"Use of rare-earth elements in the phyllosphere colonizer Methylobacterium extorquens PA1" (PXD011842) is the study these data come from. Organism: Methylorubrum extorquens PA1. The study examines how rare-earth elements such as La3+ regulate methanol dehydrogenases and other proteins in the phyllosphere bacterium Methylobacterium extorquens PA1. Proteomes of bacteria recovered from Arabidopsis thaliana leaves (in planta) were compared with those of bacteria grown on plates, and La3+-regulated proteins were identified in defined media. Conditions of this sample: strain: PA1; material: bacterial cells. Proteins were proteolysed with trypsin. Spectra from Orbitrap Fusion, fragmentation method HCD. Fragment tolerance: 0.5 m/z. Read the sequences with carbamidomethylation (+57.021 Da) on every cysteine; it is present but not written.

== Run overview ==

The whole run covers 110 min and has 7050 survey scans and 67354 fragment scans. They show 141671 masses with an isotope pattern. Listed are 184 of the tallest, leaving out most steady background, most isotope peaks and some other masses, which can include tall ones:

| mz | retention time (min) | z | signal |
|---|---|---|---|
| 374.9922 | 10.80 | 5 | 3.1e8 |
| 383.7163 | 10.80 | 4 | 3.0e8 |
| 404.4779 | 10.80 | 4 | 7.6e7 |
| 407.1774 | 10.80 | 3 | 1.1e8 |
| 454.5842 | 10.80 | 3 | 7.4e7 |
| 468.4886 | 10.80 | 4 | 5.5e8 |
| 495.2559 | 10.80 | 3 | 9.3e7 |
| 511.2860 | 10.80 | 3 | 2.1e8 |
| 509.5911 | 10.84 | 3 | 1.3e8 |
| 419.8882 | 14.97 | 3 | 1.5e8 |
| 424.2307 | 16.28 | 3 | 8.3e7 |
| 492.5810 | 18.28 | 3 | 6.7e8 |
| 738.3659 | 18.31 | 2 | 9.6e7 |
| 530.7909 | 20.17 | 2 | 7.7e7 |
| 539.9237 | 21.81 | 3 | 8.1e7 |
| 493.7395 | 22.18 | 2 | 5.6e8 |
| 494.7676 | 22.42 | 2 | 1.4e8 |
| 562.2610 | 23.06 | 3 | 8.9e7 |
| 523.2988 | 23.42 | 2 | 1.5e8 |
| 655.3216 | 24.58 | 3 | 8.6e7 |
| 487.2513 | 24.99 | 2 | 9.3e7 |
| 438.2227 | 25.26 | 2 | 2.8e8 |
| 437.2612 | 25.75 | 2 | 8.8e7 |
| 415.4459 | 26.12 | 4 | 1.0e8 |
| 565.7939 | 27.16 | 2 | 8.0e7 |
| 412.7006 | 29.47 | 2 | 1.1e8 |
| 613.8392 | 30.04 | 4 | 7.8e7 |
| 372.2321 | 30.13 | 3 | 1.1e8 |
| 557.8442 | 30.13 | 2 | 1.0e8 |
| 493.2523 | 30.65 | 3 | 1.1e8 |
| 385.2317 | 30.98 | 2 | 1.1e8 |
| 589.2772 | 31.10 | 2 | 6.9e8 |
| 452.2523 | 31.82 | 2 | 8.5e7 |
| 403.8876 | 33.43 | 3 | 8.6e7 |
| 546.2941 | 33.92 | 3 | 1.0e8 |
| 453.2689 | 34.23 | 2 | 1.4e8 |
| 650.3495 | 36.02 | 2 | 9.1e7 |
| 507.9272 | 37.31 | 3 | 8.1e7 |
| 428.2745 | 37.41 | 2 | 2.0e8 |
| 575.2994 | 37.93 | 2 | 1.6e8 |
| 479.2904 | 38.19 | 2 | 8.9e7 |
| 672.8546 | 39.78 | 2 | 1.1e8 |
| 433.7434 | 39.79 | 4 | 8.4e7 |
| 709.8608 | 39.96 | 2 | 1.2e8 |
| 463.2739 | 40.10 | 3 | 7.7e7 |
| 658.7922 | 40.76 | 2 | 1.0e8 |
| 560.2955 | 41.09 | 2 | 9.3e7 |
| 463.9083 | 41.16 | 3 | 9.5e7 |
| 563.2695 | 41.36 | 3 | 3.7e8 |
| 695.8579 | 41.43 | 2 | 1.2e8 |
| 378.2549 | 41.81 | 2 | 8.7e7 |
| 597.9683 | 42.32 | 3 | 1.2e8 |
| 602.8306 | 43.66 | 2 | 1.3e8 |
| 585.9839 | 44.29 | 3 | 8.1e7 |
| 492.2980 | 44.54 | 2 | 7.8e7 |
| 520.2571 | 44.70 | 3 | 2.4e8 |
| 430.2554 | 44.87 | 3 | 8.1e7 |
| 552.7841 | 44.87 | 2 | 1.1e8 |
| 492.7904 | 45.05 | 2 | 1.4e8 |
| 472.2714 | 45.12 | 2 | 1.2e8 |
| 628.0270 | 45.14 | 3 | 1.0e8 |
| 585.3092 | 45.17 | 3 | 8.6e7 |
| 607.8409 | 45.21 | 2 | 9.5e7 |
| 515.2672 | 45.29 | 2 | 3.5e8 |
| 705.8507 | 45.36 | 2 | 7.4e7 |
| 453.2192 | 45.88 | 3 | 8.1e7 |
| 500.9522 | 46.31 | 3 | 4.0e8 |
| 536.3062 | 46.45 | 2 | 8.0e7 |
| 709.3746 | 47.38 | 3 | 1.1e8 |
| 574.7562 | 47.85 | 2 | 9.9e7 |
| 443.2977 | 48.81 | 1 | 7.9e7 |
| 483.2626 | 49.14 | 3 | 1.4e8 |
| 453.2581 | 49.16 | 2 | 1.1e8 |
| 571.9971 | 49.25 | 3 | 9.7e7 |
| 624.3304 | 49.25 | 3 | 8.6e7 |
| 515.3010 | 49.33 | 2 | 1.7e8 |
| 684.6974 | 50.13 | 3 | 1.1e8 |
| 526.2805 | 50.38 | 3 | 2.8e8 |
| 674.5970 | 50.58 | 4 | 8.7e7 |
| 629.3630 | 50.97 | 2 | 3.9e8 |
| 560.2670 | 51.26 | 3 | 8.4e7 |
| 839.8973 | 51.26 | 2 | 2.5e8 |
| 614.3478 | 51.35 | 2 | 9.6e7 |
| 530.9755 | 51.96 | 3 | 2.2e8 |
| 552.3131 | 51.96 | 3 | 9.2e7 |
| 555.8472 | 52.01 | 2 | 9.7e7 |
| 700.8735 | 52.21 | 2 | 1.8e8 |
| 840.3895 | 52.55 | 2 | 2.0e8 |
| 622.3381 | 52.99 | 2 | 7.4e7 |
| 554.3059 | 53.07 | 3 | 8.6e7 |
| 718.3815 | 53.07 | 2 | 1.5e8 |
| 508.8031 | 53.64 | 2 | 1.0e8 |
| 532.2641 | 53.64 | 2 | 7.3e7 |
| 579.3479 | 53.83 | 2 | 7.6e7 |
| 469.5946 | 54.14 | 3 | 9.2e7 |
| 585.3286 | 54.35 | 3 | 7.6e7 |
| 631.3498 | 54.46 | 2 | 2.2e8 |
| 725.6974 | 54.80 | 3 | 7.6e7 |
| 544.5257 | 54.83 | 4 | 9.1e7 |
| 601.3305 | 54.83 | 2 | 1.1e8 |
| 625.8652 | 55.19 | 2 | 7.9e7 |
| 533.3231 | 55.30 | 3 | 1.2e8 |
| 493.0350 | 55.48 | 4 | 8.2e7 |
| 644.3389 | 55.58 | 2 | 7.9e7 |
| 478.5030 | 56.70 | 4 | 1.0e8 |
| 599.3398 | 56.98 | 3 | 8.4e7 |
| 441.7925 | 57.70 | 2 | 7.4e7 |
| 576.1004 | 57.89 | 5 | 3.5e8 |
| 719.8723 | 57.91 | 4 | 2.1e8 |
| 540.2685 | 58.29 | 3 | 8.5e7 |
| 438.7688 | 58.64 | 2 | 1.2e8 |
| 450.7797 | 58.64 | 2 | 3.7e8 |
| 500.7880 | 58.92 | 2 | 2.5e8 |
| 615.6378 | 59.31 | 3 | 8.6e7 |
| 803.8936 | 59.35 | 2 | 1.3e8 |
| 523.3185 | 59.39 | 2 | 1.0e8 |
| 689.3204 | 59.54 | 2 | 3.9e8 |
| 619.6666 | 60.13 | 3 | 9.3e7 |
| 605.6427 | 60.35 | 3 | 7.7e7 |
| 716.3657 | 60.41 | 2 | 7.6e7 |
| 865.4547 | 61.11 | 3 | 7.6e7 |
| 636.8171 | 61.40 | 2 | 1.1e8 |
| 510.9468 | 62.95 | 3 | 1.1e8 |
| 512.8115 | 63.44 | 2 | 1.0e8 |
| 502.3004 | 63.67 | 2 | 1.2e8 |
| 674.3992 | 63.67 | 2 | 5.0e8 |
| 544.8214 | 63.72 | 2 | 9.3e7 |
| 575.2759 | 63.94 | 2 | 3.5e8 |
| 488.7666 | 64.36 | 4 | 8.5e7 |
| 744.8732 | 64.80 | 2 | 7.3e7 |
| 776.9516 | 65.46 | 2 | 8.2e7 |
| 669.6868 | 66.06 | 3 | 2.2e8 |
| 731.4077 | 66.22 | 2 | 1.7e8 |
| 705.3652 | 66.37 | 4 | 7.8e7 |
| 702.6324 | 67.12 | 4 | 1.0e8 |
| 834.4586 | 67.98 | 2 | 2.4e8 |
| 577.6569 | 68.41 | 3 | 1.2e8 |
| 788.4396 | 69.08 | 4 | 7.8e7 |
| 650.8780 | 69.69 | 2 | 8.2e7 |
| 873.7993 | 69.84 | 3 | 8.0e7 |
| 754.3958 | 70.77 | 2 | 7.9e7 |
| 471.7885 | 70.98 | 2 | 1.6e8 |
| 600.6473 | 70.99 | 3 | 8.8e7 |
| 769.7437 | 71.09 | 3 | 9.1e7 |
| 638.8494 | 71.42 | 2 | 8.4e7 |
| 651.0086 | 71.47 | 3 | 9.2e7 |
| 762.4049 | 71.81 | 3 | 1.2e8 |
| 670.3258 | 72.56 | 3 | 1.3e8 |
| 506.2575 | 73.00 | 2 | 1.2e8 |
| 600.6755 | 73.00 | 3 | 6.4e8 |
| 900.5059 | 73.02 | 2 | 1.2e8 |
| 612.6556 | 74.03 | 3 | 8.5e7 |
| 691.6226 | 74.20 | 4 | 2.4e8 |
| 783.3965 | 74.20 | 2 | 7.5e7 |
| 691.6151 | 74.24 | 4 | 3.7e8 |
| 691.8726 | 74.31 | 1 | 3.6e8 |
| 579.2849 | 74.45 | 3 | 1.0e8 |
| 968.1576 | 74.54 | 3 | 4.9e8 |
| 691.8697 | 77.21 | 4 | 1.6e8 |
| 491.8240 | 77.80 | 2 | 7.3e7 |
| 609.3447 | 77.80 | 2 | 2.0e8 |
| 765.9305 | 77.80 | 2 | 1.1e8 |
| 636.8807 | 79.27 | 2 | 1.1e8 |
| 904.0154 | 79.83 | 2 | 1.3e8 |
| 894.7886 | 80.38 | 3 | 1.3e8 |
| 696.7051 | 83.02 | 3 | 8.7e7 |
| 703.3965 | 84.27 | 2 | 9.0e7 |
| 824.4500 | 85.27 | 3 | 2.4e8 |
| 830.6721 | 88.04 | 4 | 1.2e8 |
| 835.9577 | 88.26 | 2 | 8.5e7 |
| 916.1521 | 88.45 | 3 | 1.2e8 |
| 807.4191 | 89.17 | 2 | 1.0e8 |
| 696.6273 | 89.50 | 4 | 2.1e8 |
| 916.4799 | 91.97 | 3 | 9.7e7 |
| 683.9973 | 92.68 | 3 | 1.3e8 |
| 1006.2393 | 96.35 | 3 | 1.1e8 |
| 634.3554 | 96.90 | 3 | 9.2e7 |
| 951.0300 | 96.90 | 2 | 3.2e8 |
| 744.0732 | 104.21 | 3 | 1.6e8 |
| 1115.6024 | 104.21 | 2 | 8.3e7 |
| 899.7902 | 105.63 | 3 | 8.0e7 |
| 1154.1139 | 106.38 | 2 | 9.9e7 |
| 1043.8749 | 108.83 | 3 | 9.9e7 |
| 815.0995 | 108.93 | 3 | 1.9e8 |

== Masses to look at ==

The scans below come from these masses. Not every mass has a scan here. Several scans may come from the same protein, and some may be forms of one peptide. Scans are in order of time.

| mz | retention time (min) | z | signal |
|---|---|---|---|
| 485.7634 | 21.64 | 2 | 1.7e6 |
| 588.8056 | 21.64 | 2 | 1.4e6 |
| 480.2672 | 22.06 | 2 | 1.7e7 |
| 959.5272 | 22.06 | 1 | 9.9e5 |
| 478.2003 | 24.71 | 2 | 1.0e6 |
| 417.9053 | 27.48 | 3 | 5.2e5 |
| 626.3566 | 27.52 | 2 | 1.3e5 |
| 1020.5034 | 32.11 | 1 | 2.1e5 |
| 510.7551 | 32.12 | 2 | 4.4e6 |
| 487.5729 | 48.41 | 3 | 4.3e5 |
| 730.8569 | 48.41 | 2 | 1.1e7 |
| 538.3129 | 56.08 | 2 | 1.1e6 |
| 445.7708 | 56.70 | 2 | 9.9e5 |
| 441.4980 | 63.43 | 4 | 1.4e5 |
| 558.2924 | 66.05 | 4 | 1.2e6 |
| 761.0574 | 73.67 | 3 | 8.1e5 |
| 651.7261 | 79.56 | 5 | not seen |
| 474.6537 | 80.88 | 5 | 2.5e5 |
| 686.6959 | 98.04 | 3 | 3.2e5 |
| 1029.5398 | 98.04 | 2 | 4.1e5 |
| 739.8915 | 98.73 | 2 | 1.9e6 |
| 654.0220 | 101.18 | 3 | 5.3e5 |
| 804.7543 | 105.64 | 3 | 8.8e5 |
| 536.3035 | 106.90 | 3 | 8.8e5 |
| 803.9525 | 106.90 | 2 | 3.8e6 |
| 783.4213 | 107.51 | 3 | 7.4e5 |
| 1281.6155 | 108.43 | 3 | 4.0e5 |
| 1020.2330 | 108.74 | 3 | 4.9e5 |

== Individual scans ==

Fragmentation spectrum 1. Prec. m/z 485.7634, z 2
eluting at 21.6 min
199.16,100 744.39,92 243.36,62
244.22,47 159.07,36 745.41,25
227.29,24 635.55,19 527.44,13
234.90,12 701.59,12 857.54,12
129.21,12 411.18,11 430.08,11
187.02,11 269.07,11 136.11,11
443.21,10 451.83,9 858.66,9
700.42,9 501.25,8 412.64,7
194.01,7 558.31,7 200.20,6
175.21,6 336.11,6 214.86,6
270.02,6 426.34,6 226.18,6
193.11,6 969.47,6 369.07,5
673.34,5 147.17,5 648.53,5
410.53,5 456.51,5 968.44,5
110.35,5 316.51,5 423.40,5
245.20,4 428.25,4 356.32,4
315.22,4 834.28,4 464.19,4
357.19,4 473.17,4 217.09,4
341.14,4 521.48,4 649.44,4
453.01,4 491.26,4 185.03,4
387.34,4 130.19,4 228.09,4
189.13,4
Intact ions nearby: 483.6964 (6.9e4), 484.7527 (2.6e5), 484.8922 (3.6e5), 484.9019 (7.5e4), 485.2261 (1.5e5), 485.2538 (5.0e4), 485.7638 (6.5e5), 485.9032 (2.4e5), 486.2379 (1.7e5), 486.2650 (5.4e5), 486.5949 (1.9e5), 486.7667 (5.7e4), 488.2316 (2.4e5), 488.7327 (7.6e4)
Best match: IIADDQAPK (prob. 0.99)
Fragment ions:
a2: 199.16
y7: 744.39
y7 isotope: 745.41
b2: 227.29
y8: 857.54
y1-H2O: 129.21
y4: 443.21
y5: 558.31
y4-NH3: 426.34
y2-H2O: 226.18
y6: 673.34
y1: 147.17
y3: 315.22

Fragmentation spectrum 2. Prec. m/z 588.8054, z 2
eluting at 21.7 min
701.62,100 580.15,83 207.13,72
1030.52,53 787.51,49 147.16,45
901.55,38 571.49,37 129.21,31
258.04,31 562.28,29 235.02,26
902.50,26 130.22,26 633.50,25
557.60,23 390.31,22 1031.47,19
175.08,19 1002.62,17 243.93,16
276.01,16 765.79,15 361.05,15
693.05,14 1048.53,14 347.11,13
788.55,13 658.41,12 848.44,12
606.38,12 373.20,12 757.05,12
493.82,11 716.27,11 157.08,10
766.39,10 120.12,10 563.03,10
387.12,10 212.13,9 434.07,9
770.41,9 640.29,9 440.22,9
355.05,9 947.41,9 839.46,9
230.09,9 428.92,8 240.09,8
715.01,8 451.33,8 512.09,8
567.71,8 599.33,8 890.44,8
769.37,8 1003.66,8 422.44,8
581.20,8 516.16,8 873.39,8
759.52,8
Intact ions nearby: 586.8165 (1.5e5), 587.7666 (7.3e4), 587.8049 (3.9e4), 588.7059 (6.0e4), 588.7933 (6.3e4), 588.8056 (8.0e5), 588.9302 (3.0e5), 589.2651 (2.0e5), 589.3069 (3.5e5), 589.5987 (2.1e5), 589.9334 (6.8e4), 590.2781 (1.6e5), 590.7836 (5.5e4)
Best match: RLGIMSENEK (prob. 0.99)
Fragment ions:
precursor-H2O^2: 580.15
b9: 1030.52
b7: 787.51
y1: 147.16
b8: 901.55
b5: 571.49
a1: 129.21
b8 isotope: 902.50
y3: 390.31
b9 isotope: 1031.47
y9-H2O or a9: 1002.62
b7 isotope: 788.55
b6: 658.41
y5: 606.38
y3-NH3: 373.20
b7-NH3: 770.41
y8-NH3: 890.44
b4-H2O: 422.44
b9^2: 516.16
a8: 873.39
a7: 759.52

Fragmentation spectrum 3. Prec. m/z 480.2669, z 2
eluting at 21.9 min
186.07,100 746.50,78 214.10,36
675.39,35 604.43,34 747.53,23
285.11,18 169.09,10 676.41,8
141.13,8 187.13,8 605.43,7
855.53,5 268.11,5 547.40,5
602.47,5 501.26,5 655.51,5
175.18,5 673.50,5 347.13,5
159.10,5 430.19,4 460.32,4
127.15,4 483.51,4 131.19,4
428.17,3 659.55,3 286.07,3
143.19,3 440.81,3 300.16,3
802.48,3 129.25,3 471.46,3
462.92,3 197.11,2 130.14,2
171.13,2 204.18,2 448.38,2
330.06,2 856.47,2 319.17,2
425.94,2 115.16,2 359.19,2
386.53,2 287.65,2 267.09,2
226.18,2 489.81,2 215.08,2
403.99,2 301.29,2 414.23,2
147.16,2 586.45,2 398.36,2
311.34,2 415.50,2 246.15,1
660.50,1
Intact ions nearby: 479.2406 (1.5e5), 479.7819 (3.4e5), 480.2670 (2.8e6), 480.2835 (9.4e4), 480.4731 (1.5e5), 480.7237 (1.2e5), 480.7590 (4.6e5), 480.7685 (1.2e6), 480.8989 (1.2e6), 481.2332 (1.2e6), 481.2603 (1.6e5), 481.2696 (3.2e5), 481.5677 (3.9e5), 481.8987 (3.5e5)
Best match: NVAAGSLATR (prob. 0.99)
Fragment ions:
a2: 186.07
y8: 746.50
b2: 214.10
y7: 675.39
y6: 604.43
y8 isotope: 747.53
b3: 285.11
y7 isotope: 676.41
y6 isotope: 605.43
b3-NH3: 268.11
y5: 547.40
y1: 175.18
y3: 347.13
y4: 460.32
b2-NH3: 197.11

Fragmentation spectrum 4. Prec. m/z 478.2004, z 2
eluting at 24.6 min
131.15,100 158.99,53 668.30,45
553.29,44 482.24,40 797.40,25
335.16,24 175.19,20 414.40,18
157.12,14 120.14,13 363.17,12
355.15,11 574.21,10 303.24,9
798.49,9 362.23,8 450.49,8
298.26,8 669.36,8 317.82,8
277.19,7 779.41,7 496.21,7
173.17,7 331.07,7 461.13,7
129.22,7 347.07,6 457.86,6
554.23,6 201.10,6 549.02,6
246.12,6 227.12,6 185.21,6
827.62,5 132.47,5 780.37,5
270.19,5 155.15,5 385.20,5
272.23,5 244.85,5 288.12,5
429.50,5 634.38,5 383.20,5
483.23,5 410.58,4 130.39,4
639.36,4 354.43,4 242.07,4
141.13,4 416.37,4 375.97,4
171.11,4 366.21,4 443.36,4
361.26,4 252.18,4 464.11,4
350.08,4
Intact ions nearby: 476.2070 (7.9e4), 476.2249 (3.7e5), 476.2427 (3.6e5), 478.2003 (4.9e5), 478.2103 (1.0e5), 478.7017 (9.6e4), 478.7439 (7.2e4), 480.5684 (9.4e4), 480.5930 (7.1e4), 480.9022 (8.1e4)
Best match: SAEDAFCR (prob. 0.99)
Fragment ions:
a2: 131.15
b2: 158.99
y5: 668.30
y4: 553.29
y3: 482.24
y6: 797.40
y2: 335.16
y1: 175.19
y1-H2O: 157.12
imm F: 120.14
y6 isotope: 798.49
y5 isotope: 669.36
y4^2: 277.19
y6-H2O: 779.41
y4 isotope: 554.23
b3-H2O: 270.19
b4-H2O: 385.20
b3: 288.12
y3 isotope: 483.23
b2-H2O: 141.13

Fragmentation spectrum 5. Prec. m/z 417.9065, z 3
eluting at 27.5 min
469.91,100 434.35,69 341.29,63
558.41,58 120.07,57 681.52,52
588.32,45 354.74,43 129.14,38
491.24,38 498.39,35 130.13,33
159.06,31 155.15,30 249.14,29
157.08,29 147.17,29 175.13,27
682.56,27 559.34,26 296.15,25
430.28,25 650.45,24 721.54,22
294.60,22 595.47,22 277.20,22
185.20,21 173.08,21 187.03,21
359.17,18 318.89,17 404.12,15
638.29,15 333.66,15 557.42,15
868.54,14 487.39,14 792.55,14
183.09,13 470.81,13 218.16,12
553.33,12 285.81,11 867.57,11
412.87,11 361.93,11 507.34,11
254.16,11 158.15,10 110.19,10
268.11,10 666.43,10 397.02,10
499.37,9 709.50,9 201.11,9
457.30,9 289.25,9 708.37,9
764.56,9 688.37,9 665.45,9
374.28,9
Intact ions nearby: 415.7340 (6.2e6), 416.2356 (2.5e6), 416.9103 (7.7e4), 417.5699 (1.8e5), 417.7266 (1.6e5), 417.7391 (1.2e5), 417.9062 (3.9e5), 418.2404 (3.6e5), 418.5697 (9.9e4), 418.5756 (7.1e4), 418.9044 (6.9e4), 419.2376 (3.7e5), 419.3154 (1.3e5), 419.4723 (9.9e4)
Best match: EALAGEPRPLAK (prob. 0.99)
Fragment ions:
y9^2: 469.91
y8^2: 434.35
y6^2: 341.29
y6: 681.52
y1-H2O: 129.14
y1: 147.17
y6 isotope: 682.56
b3-H2O: 296.15
a2: 173.08
b2-H2O: 183.09
y2: 218.16
y8: 867.57
b8^2: 412.87
b2: 201.11

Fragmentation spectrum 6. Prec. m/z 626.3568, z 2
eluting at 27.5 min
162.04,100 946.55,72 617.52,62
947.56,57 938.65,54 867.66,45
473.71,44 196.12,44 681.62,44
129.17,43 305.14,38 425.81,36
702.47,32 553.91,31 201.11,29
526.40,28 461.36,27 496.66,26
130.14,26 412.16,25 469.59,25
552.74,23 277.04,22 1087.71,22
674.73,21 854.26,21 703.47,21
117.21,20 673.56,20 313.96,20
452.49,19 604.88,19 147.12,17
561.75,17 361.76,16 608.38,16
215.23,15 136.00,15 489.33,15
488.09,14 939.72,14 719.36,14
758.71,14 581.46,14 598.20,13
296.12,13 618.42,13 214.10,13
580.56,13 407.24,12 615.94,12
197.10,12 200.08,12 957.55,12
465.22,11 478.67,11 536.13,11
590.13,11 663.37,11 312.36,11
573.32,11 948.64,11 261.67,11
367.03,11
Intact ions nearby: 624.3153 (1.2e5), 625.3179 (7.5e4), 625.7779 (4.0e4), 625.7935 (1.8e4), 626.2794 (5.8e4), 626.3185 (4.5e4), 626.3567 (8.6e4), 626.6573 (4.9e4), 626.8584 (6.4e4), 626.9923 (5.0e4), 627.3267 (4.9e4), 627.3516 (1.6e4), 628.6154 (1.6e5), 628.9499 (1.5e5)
Same neutral mass as scan 5, at another charge and at about the same time. The peaks in common include that scan's b2, y1, y6 and y8.
Best match: EALAGEPRPLAK (prob. 0.99)
Fragment ions:
precursor-H2O^2: 617.52
y9: 938.65
y8: 867.66
y6: 681.62
y1-H2O: 129.17
b2: 201.11
y10^2: 526.40
b11-H2O: 1087.71
y1: 147.12
y9 isotope: 939.72
b3-H2O: 296.12

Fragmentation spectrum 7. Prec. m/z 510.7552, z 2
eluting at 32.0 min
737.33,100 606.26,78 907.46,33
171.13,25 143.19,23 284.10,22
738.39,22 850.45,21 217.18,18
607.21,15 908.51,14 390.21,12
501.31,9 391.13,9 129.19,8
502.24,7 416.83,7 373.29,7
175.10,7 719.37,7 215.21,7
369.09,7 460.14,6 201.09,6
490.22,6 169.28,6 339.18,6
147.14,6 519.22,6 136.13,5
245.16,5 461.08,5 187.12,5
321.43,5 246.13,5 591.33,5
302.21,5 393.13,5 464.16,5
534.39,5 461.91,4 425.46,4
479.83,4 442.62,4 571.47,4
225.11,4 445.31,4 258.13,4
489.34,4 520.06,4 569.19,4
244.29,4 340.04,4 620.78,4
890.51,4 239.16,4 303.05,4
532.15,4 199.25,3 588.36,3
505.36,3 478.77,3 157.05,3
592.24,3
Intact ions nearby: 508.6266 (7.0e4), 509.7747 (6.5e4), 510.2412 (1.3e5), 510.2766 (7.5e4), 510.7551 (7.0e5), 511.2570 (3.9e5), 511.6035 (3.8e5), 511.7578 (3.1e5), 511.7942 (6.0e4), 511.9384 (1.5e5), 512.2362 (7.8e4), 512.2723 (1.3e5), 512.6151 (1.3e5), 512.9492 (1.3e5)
Compared with scan 2, this peptide measures about 156.10 Da lighter. The peaks in common include that scan's y1, y3 and y5.
Best match: LGIMSENEK (prob. 0.99)
Fragment ions:
y6: 737.33
y5: 606.26
y8: 907.46
b2: 171.13
a2: 143.19
b3: 284.10
y6 isotope: 738.39
y7: 850.45
y5 isotope: 607.21
y8 isotope: 908.51
y3: 390.21
y1-H2O: 129.19
y6-H2O: 719.37
y1: 147.14
y4: 519.22
y2-H2O: 258.13
y5-H2O: 588.36

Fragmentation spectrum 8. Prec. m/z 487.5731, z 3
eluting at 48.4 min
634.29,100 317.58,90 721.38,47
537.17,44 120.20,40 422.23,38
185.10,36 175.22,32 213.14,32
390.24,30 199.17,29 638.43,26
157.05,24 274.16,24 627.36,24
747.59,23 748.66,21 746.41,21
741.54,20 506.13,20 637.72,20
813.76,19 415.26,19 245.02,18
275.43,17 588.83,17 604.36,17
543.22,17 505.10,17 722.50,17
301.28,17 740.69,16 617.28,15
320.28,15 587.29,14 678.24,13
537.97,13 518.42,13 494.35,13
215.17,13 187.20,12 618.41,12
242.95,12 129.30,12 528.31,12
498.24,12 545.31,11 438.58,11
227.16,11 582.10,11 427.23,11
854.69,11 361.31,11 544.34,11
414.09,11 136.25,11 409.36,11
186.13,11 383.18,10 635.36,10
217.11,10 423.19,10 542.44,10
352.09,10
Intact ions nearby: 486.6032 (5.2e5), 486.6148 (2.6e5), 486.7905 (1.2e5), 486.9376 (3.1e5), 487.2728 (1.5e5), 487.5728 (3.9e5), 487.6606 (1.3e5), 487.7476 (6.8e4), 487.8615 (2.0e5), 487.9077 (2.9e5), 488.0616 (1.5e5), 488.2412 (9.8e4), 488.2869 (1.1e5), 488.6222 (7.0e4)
Best match: IVVADEISPDSCR (prob. 0.99)
Fragment ions:
y5: 634.29
y5^2: 317.58
y6: 721.38
y4: 537.17
y3: 422.23
a2: 185.10
y1: 175.22
b2: 213.14
b6: 627.36
y6 isotope: 722.50
y5-NH3: 617.28
b5: 498.24
y6^2: 361.31
y5 isotope: 635.36
y3 isotope: 423.19

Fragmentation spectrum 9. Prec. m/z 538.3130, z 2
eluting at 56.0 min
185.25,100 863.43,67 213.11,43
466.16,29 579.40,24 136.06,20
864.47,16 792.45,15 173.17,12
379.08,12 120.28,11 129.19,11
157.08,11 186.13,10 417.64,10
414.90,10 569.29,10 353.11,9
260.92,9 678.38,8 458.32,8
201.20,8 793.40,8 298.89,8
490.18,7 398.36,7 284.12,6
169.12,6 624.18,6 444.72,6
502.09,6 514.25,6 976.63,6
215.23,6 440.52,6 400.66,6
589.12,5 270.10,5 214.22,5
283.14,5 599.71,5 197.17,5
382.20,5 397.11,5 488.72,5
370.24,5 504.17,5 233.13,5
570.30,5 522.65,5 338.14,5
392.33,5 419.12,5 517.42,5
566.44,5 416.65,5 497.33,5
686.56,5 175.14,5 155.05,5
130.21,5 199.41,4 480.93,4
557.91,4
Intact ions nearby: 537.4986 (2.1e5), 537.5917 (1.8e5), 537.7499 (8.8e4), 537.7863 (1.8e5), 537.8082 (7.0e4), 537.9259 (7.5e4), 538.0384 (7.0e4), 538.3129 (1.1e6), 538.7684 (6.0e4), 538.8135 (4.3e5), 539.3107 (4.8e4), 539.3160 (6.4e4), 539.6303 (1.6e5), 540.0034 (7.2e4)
Best match: VLANVLSMTK (prob. 0.99)
Fragment ions:
a2: 185.25
y8: 863.43
b2: 213.11
y4: 466.16
y5: 579.40
y8 isotope: 864.47
y7: 792.45
y3: 379.08
y6: 678.38
y7 isotope: 793.40
b3: 284.12
y9: 976.63
y9^2: 488.72
a4: 370.24
b5: 497.33

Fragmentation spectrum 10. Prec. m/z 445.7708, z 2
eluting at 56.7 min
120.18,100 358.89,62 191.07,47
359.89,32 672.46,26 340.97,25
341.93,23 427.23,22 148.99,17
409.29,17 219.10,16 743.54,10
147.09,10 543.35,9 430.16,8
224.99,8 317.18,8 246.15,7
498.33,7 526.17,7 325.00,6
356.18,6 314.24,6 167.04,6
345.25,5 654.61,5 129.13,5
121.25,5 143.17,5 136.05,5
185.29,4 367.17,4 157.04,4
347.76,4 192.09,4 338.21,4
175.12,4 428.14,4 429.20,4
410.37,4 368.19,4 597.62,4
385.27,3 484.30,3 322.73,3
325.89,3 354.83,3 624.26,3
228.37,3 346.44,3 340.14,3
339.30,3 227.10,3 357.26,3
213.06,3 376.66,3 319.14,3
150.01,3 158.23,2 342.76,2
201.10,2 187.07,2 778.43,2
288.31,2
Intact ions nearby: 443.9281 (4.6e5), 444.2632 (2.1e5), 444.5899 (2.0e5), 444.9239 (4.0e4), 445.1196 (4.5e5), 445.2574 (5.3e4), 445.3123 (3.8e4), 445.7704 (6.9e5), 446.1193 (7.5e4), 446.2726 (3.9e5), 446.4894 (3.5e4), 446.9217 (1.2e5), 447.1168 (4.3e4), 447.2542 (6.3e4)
Best match: FAELLAVK (prob. 0.99)
Fragment ions:
a2: 191.07
y6: 672.46
b2: 219.10
y7: 743.54
y1: 147.09
y5: 543.35
y4: 430.16
y3: 317.18
y2: 246.15
y1-H2O: 129.13
b2-H2O: 201.10

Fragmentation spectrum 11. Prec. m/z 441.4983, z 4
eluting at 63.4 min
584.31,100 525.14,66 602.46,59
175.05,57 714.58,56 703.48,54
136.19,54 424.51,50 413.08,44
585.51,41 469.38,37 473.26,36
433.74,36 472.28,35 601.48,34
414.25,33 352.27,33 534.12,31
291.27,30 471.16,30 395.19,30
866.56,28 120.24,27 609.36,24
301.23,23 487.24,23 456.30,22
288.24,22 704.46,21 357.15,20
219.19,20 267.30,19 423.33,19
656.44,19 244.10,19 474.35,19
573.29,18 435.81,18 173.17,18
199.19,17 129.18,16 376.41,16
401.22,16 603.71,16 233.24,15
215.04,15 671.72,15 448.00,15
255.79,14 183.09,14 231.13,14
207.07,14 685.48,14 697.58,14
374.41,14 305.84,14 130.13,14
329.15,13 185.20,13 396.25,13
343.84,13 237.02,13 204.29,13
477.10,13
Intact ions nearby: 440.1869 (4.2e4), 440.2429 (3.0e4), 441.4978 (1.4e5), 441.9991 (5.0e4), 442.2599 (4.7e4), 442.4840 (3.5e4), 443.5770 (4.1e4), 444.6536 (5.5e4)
Best match: KDLGGLIEAYTEVAKR (prob. 0.99)
Fragment ions:
b6: 584.31
y5: 602.46
y1: 175.05
y6: 703.48
imm Y: 136.19
y8^2: 469.38
y4: 473.26
y7^2: 433.74
y6^2: 352.27
y9^2: 534.12
b5: 471.16
y7: 866.56
y4-NH3: 456.30
y6 isotope: 704.46
b3: 357.15
b2: 244.10
y6-H2O: 685.48
b7: 697.58
y3: 374.41
a3: 329.15

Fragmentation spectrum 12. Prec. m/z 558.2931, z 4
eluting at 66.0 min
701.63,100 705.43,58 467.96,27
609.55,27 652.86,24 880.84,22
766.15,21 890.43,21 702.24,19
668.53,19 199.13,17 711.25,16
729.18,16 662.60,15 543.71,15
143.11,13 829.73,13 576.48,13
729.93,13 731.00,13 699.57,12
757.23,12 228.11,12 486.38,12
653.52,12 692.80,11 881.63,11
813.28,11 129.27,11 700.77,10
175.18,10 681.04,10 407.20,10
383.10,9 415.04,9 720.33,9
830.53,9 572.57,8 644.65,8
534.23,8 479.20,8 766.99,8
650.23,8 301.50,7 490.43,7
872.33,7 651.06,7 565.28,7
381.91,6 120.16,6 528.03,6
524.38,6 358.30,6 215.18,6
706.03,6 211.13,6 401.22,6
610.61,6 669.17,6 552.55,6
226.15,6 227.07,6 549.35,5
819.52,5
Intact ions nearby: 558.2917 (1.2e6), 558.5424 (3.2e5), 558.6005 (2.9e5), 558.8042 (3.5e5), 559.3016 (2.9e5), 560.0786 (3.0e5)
Best match: VQDKTQEPSMEEILASIRR (prob. 0.99)
Fragment ions:
y12^2: 701.63
y18-H2O^3 or y18-NH3^3: 705.43
y10^2: 609.55
y11^2: 652.86
y15^2: 880.84
y13^2: 766.15
b12^2: 702.24
y17^3: 668.53
y18^3: 711.25
y9^2: 543.71
b2: 228.11
y1: 175.18
y7^2 or b7^2: 415.04
y6^2: 358.30
b2-NH3: 211.13

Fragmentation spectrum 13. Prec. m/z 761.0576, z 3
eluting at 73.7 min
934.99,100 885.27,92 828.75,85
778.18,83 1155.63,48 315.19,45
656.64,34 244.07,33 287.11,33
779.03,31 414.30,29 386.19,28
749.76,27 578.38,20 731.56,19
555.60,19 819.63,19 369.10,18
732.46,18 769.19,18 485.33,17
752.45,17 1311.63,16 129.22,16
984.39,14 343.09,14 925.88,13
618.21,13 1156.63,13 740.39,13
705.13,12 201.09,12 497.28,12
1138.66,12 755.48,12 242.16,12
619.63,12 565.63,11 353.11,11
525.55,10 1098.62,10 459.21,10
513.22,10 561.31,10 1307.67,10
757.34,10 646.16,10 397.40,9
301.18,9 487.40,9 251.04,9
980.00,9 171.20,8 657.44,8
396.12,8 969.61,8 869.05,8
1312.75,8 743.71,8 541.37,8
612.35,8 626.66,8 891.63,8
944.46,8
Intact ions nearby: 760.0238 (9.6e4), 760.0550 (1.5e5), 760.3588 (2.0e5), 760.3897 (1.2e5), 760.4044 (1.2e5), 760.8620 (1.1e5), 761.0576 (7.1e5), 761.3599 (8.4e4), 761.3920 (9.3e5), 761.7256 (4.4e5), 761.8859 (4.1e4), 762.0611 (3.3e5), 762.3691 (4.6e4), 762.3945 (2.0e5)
Best match: AGDAVVLTGWGVGETHLGGLSER (prob. 0.99)
Fragment ions:
y17^2: 885.27
y16^2: 828.75
y15^2: 778.18
y11: 1155.63
b4: 315.19
y13^2 or y19^3: 656.64
b3: 244.07
y2-NH3 or a4: 287.11
b5: 414.30
y11^3 or a5: 386.19
y14^2: 749.76
y11^2: 578.38
y7: 731.56
y16-H2O^2: 819.63
y9^2 or a6: 485.33
y13: 1311.63
b2: 129.22
y19^2: 984.39
y6: 618.21
y11 isotope: 1156.63
precursor-H2O^3: 755.48
y10: 1098.62
y5: 561.31
y4-NH3: 487.40
y9: 969.61
b7: 626.66

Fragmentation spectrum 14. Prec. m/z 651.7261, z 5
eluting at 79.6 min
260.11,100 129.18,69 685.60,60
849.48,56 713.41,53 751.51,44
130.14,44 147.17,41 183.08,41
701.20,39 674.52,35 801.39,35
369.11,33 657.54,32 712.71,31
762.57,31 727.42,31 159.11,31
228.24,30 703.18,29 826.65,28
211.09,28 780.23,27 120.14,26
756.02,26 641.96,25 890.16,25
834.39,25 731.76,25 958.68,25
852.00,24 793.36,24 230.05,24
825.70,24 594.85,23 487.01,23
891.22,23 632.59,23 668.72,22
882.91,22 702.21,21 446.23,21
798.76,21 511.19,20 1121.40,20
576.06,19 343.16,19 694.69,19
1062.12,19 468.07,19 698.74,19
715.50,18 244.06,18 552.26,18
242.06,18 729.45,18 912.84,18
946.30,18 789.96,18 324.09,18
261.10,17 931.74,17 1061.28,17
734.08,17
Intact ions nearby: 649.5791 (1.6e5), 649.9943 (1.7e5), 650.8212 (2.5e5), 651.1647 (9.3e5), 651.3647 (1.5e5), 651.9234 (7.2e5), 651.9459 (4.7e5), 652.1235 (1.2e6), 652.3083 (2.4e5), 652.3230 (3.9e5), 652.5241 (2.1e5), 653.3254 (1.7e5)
Best match: no confident match

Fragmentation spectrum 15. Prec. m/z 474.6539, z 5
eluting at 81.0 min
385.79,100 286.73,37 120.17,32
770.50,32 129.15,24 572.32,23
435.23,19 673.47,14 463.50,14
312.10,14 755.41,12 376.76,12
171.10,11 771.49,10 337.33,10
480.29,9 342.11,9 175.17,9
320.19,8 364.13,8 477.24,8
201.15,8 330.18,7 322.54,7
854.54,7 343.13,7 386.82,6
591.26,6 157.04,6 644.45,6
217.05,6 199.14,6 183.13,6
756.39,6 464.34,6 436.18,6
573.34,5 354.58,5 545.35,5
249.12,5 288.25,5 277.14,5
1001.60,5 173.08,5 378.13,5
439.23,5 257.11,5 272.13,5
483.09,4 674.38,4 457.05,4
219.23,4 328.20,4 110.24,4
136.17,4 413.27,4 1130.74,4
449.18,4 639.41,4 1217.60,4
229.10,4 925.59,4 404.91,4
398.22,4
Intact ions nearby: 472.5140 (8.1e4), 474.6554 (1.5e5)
Best match: ISEFVFQHLNDIGVPTHFIR (prob. 0.99)
Fragment ions:
y10^3 or y6^2: 385.79
y4^2: 286.73
imm F: 120.17
y6: 770.50
y4: 572.32
y3: 435.23
y5: 673.47
b3-H2O: 312.10
y6 isotope: 771.49
y5^2: 337.33
y1: 175.17
b4: 477.24
b2: 201.15
b3: 330.18
b2-H2O: 183.13
y3 isotope: 436.18
y4 isotope: 573.34
y2: 288.25
a2: 173.08
y5 isotope: 674.38

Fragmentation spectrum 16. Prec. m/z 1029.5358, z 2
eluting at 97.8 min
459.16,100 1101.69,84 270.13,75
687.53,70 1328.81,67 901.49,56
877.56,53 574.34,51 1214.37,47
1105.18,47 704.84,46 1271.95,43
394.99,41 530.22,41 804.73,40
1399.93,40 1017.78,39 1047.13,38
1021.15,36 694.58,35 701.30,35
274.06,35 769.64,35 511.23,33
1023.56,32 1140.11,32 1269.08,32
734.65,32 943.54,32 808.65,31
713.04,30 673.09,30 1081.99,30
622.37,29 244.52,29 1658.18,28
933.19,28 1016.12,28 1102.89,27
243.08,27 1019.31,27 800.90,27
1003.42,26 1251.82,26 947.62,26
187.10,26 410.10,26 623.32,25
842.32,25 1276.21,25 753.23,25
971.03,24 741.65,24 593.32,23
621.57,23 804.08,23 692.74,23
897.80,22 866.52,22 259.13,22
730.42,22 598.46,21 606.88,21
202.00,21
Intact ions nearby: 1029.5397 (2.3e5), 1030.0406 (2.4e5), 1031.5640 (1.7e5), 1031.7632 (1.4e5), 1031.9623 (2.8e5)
Best match: TVSLEEAGGLAETLLDGQVR (prob. 0.99)
Fragment ions:
y4: 459.16
y10: 1101.69
b3-H2O: 270.13
y6: 687.53
y13: 1328.81
y8: 901.49
y5: 574.34
y12: 1271.95
b5: 530.22
y14: 1399.93
y2: 274.06
b7: 730.42

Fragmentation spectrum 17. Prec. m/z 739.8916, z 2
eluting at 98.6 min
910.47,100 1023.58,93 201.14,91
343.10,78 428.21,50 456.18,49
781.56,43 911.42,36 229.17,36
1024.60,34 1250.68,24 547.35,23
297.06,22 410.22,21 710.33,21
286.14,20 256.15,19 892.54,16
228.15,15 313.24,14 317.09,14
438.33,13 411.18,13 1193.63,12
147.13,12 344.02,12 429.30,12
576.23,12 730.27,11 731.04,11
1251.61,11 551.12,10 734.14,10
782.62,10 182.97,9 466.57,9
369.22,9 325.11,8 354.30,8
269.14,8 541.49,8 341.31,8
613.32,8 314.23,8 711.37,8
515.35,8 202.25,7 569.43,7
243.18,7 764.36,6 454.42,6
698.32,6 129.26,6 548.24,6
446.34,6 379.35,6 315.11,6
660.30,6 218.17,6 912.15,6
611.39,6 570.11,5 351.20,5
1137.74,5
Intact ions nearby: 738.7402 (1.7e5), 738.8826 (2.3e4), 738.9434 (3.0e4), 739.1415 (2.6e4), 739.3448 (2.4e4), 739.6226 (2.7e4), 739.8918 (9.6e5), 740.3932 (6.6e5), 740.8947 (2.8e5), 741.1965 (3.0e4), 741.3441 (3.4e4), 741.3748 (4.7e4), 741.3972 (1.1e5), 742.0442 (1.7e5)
Best match: DLGGLIEAYTEVAK (prob. 0.99)
Fragment ions:
y8: 910.47
y9: 1023.58
a2: 201.14
b4: 343.10
a5 or y4-H2O: 428.21
b5: 456.18
y7: 781.56
y8 isotope: 911.42
b2: 229.17
y9 isotope: 1024.60
y12: 1250.68
y5: 547.35
y6: 710.33
b3: 286.14
y8-H2O: 892.54
y3: 317.09
b5-H2O: 438.33
y11: 1193.63
y1: 147.13
y12 isotope: 1251.61
y7 isotope: 782.62
b4-H2O: 325.11
b3-NH3: 269.14
y6 isotope: 711.37
b6: 569.43
y7-NH3: 764.36
b7: 698.32
y1-H2O: 129.26
y5 isotope: 548.24
y4: 446.34
y2: 218.17

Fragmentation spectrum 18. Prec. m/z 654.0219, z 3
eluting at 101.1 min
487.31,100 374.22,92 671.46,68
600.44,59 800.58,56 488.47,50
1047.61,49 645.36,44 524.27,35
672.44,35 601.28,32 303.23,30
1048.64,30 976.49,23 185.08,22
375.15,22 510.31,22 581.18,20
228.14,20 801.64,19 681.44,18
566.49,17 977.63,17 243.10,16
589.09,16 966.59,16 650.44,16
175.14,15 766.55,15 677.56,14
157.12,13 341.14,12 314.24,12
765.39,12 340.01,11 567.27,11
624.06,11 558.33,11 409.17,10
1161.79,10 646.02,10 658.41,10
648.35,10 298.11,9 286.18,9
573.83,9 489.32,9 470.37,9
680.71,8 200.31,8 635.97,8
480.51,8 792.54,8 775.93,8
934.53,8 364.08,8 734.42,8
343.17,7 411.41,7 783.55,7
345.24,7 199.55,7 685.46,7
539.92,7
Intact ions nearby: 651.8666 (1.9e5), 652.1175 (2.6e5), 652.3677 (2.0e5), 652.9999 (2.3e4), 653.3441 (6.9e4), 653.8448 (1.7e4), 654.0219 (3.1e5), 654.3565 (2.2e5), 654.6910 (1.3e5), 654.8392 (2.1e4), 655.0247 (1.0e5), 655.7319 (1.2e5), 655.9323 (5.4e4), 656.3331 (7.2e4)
Best match: LAEPHEIADALEALLAQR (prob. 0.99)
Fragment ions:
y4: 487.31
y3: 374.22
y6: 671.46
y5: 600.44
y7: 800.58
b10: 1047.61
b12^2: 645.36
b10^2: 524.27
y6 isotope: 672.44
y2: 303.23
b10 isotope: 1048.64
b9: 976.49
b2: 185.08
y3 isotope: 375.15
b11^2: 581.18
y7 isotope: 801.64
b9 isotope: 977.63
y9-H2O: 966.59
y1: 175.14
y14-H2O^2: 766.55
a2 or y1-H2O: 157.12
b3: 314.24
precursor-H2O^3: 648.35
a3 or y2-NH3: 286.18
b4: 411.41
y7-NH3: 783.55

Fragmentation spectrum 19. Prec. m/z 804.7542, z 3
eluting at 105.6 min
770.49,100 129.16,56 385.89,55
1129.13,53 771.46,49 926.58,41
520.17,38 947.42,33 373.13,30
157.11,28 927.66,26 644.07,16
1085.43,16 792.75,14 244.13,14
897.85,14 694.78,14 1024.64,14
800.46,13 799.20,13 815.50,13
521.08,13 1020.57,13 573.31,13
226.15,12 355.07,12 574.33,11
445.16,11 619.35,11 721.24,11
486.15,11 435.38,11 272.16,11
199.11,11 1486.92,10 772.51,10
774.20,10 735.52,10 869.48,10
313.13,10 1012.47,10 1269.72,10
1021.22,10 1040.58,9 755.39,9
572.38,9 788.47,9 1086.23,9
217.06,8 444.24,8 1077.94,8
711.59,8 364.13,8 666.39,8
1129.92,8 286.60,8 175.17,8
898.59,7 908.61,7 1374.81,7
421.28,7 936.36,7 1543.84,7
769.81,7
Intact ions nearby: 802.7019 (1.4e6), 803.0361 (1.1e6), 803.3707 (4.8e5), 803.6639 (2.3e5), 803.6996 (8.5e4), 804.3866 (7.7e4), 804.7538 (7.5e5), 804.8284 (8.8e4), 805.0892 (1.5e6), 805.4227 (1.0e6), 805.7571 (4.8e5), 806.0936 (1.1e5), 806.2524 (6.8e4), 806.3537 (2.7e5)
Relative to scan 15, this peptide measures about 43.01 Da heavier. Recurring here: scan 15's y1, y4, y4^2 and y6. Moved by the same mass: that scan's b2 to 244.13, b3 to 373.13, b4 to 520.17.
Best match: (+43.01)-ISEFVFQHLNDIGVPTHFIR (prob. 0.90)
Fragment ions:
y6: 770.49
a1: 129.16
y10^3 or y6^2: 385.89
y6 isotope: 771.46
y8: 926.58
b4: 520.17
y16^2: 947.42
b3: 373.13
b1: 157.11
y8 isotope: 927.66
y18^2: 1085.43
b2: 244.13
y15^2: 897.85
b4 isotope: 521.08
y17^2: 1020.57
b2-H2O: 226.15
b3-H2O: 355.07
b5: 619.35
y3 or y7^2: 435.38
b12: 1486.92
y7: 869.48
y4: 572.38
y4^2: 286.60
y1: 175.17
y8-H2O: 908.61
b13: 1543.84

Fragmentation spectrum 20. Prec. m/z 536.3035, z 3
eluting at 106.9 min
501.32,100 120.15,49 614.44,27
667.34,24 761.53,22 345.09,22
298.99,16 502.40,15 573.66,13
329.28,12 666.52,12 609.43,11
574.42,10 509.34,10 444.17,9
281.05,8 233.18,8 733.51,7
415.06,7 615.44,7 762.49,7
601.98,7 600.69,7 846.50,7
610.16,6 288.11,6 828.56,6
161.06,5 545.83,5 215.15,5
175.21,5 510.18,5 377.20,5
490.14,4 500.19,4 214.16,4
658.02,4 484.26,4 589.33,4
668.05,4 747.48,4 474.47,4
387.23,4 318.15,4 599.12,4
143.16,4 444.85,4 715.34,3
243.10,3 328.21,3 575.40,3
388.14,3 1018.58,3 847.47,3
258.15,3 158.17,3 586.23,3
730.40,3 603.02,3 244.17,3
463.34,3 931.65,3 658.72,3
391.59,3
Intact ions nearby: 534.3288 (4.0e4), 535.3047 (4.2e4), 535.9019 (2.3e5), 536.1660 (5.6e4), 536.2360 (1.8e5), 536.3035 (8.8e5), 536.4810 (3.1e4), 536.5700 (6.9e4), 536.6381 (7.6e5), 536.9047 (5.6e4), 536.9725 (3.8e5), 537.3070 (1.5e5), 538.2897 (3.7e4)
Best match: VNDFLSGLFLGVGIR (prob. 0.99)
Fragment ions:
y5: 501.32
imm F: 120.15
y6: 614.44
y7: 761.53
y3: 345.09
y5 isotope: 502.40
b11-H2O^2: 573.66
b3: 329.28
y4: 444.17
b7: 733.51
y6 isotope: 615.44
y7 isotope: 762.49
b8: 846.50
y2: 288.11
y1: 175.21
b2: 214.16
b5: 589.33
y10: 1018.58
b8 isotope: 847.47
y1-NH3: 158.17
y9: 931.65

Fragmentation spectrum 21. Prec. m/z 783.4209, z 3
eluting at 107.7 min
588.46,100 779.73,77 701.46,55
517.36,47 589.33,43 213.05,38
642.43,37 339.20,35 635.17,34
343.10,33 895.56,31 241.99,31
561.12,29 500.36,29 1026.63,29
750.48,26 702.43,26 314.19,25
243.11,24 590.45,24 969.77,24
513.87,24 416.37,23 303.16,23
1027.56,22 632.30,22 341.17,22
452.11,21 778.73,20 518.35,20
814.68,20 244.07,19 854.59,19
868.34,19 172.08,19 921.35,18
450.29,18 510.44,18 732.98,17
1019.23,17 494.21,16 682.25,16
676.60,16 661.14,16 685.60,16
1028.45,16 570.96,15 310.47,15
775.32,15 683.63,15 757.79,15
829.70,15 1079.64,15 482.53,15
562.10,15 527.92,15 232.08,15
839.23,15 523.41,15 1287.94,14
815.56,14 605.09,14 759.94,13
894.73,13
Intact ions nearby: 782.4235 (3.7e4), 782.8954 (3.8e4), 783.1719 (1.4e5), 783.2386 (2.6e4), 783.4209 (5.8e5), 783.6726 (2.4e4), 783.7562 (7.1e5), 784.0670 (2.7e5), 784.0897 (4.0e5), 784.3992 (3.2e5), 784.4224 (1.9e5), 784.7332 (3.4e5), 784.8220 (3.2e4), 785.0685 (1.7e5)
Best match: DGSTPAPLQLVENPDILATIAGR (prob. 0.90)
Fragment ions:
y6: 588.46
y7: 701.46
y5: 517.36
y6 isotope: 589.33
y12^2: 635.17
b4-H2O: 343.10
y5-NH3: 500.36
y10: 1026.63
y7 isotope: 702.43
y10^2: 513.87
y4: 416.37
y3: 303.16
y10 isotope: 1027.56
y5 isotope: 518.35
y8: 814.68
y11^2: 570.96
b11: 1079.64
y2 or a3: 232.08
b12^2: 605.09

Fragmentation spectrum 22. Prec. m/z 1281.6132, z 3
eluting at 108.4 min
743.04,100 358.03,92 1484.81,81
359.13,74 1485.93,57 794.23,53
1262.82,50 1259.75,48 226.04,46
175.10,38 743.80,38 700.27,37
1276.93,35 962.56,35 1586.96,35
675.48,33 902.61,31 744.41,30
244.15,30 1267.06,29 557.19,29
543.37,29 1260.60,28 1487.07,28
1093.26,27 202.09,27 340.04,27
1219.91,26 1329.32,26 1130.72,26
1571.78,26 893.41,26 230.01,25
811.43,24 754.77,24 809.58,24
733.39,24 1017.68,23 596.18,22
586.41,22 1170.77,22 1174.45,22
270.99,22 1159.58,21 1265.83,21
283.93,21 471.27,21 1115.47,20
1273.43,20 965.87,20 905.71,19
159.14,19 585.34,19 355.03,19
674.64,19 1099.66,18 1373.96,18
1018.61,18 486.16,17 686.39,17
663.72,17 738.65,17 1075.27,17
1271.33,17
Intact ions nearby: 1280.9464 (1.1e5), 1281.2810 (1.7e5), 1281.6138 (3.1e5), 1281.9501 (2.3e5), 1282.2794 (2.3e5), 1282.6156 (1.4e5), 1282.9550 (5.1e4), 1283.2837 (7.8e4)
Best match: NDQLNDPMVSEEHITAFGWATPQEIDDIMALAIR via the M+2 peak (prob. 0.80) or NDQLNDPMVSEEHITAFGWATPQ(+0.98)EIDDIMALAIR via the M+1 peak (prob. 0.05)
A deamidated peptide is hard to tell from a heavier isotope of the unmodified one.
Fragment ions for the leading candidate:
y13^2: 743.04
b3: 358.03
y13: 1484.81
y13 isotope: 1485.93
y11: 1259.75
y1: 175.10
b6: 700.27
b17-H2O^2: 962.56
y8: 902.61
y5: 543.37
y11 isotope: 1260.60
b19^2: 1093.26
a2: 202.09
b3-H2O: 340.04
y10: 1130.72
b2: 230.01
y9: 1017.68
b4: 471.27
imm W: 159.14
b5: 585.34
y6: 674.64
y9 isotope: 1018.61

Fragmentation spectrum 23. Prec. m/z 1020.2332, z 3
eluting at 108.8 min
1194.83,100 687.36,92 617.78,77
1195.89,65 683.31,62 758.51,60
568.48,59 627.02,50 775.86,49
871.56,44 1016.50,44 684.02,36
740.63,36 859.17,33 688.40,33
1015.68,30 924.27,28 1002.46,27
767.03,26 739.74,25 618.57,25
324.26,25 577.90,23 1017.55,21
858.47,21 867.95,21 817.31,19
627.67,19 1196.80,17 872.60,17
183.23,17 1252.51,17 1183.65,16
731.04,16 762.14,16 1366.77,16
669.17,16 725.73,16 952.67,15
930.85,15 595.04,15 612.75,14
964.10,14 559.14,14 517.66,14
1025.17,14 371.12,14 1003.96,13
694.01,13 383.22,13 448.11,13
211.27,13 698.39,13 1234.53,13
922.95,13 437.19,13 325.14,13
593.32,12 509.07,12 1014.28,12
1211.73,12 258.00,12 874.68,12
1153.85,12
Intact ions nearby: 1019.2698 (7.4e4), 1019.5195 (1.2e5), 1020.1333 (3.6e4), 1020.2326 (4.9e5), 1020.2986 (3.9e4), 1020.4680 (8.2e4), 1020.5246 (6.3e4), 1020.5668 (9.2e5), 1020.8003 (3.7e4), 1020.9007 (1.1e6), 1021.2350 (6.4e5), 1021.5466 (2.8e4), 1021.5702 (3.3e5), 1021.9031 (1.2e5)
Best match: MATGHAPDLASTVLLATTLPILIAPAMNVR (prob. 0.90)
Fragment ions:
y11: 1194.83
y6: 687.36
y11 isotope: 1195.89
b14^2: 683.31
y7: 758.51
b13^2: 627.02
b16^2: 775.86
y8: 871.56
y6 isotope: 688.40
b19-H2O^2: 924.27
y8 isotope: 872.60
b13: 1252.51
b15-H2O^2: 731.04
b9^2: 448.11

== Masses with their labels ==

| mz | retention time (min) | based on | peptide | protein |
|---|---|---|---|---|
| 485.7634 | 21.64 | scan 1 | IIADDQAPK | DUF2497 domain-containing protein (A0AAX3WGY9) |
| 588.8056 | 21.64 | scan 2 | RLGIMSENEK | purC |
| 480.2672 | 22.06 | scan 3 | NVAAGSLATR | purC |
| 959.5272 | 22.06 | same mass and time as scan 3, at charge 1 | NVAAGSLATR | purC |
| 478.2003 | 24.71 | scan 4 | SAEDAFCR | 3',5'-cyclic-nucleotide phosphodiesterase (A0AAX3WF28) |
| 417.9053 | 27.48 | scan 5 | EALAGEPRPLAK | Quinone oxidoreductase, YhdH/YhfP family (B7L159) |
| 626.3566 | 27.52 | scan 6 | EALAGEPRPLAK | Quinone oxidoreductase, YhdH/YhfP family (B7L159) |
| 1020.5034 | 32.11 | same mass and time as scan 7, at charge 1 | LGIMSENEK | purC |
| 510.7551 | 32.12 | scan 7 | LGIMSENEK | purC |
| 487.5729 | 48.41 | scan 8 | IVVADEISPDSCR | purC |
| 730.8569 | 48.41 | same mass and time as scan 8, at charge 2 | IVVADEISPDSCR | purC |
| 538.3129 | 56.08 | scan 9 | VLANVLSMTK | Quinone oxidoreductase, YhdH/YhfP family (B7L159) |
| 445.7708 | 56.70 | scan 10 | FAELLAVK | a variant or close relative of coaBC |
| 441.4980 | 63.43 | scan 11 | KDLGGLIEAYTEVAKR | purC |
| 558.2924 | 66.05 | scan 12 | VQDKTQEPSMEEILASIRR | DUF2497 domain-containing protein (A0AAX3WGY9) |
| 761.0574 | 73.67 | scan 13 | AGDAVVLTGWGVGETHLGGLSER | Quinone oxidoreductase, YhdH/YhfP family (B7L159) |
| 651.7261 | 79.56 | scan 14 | unassigned | - |
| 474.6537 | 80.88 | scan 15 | ISEFVFQHLNDIGVPTHFIR | purC |
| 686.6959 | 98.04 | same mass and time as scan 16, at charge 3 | TVSLEEAGGLAETLLDGQVR | Quinone oxidoreductase, YhdH/YhfP family (B7L159) |
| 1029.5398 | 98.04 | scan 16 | TVSLEEAGGLAETLLDGQVR | Quinone oxidoreductase, YhdH/YhfP family (B7L159) |
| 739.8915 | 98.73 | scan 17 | DLGGLIEAYTEVAK | purC |
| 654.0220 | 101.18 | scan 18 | LAEPHEIADALEALLAQR | coaBC |
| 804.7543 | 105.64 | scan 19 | (+43.01)-ISEFVFQHLNDIGVPTHFIR | purC |
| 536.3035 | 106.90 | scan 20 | VNDFLSGLFLGVGIR | purC |
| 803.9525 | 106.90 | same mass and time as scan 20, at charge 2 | VNDFLSGLFLGVGIR | purC |
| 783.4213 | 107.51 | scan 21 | DGSTPAPLQLVENPDILATIAGR | coaBC |
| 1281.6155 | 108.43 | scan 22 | NDQLNDPMVSEEHITAFGWATPQEIDDIMALAIR via the M+2 peak (uncertain) | purC |
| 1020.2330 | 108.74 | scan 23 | MATGHAPDLASTVLLATTLPILIAPAMNVR | coaBC |

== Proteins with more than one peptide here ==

- Scans 1 and 12: 2 peptides of DUF2497 domain-containing protein (KEC54_26845, A0AAX3WGY9, Methylorubrum extorquens). These scans cover residues 8-35 of its 198 residues.
- Scans 2, 3, 7, 8, 11, 15, 17, 19, 20 and 22: 9 peptides of Phosphoribosylaminoimidazole-succinocarboxamide synthase (purC, B7L1X6, Methylorubrum extorquens). These scans cover residues 63-82, 105-114, 134-182, 201-213 and 230-254 of its 264 residues.
- Scans 5, 6, 9, 13 and 16: 4 peptides of Quinone oxidoreductase, YhdH/YhfP family (Mchl_4187, B7L159, Methylorubrum extorquens). These scans cover residues 82-104, 202-213, 227-236 and 301-320 of its 332 residues.
- Scans 10, 18, 21 and 23: 4 peptides of Coenzyme A biosynthesis bifunctional protein CoaBC (coaBC, B7L2M7, Methylorubrum extorquens) or of its close relatives.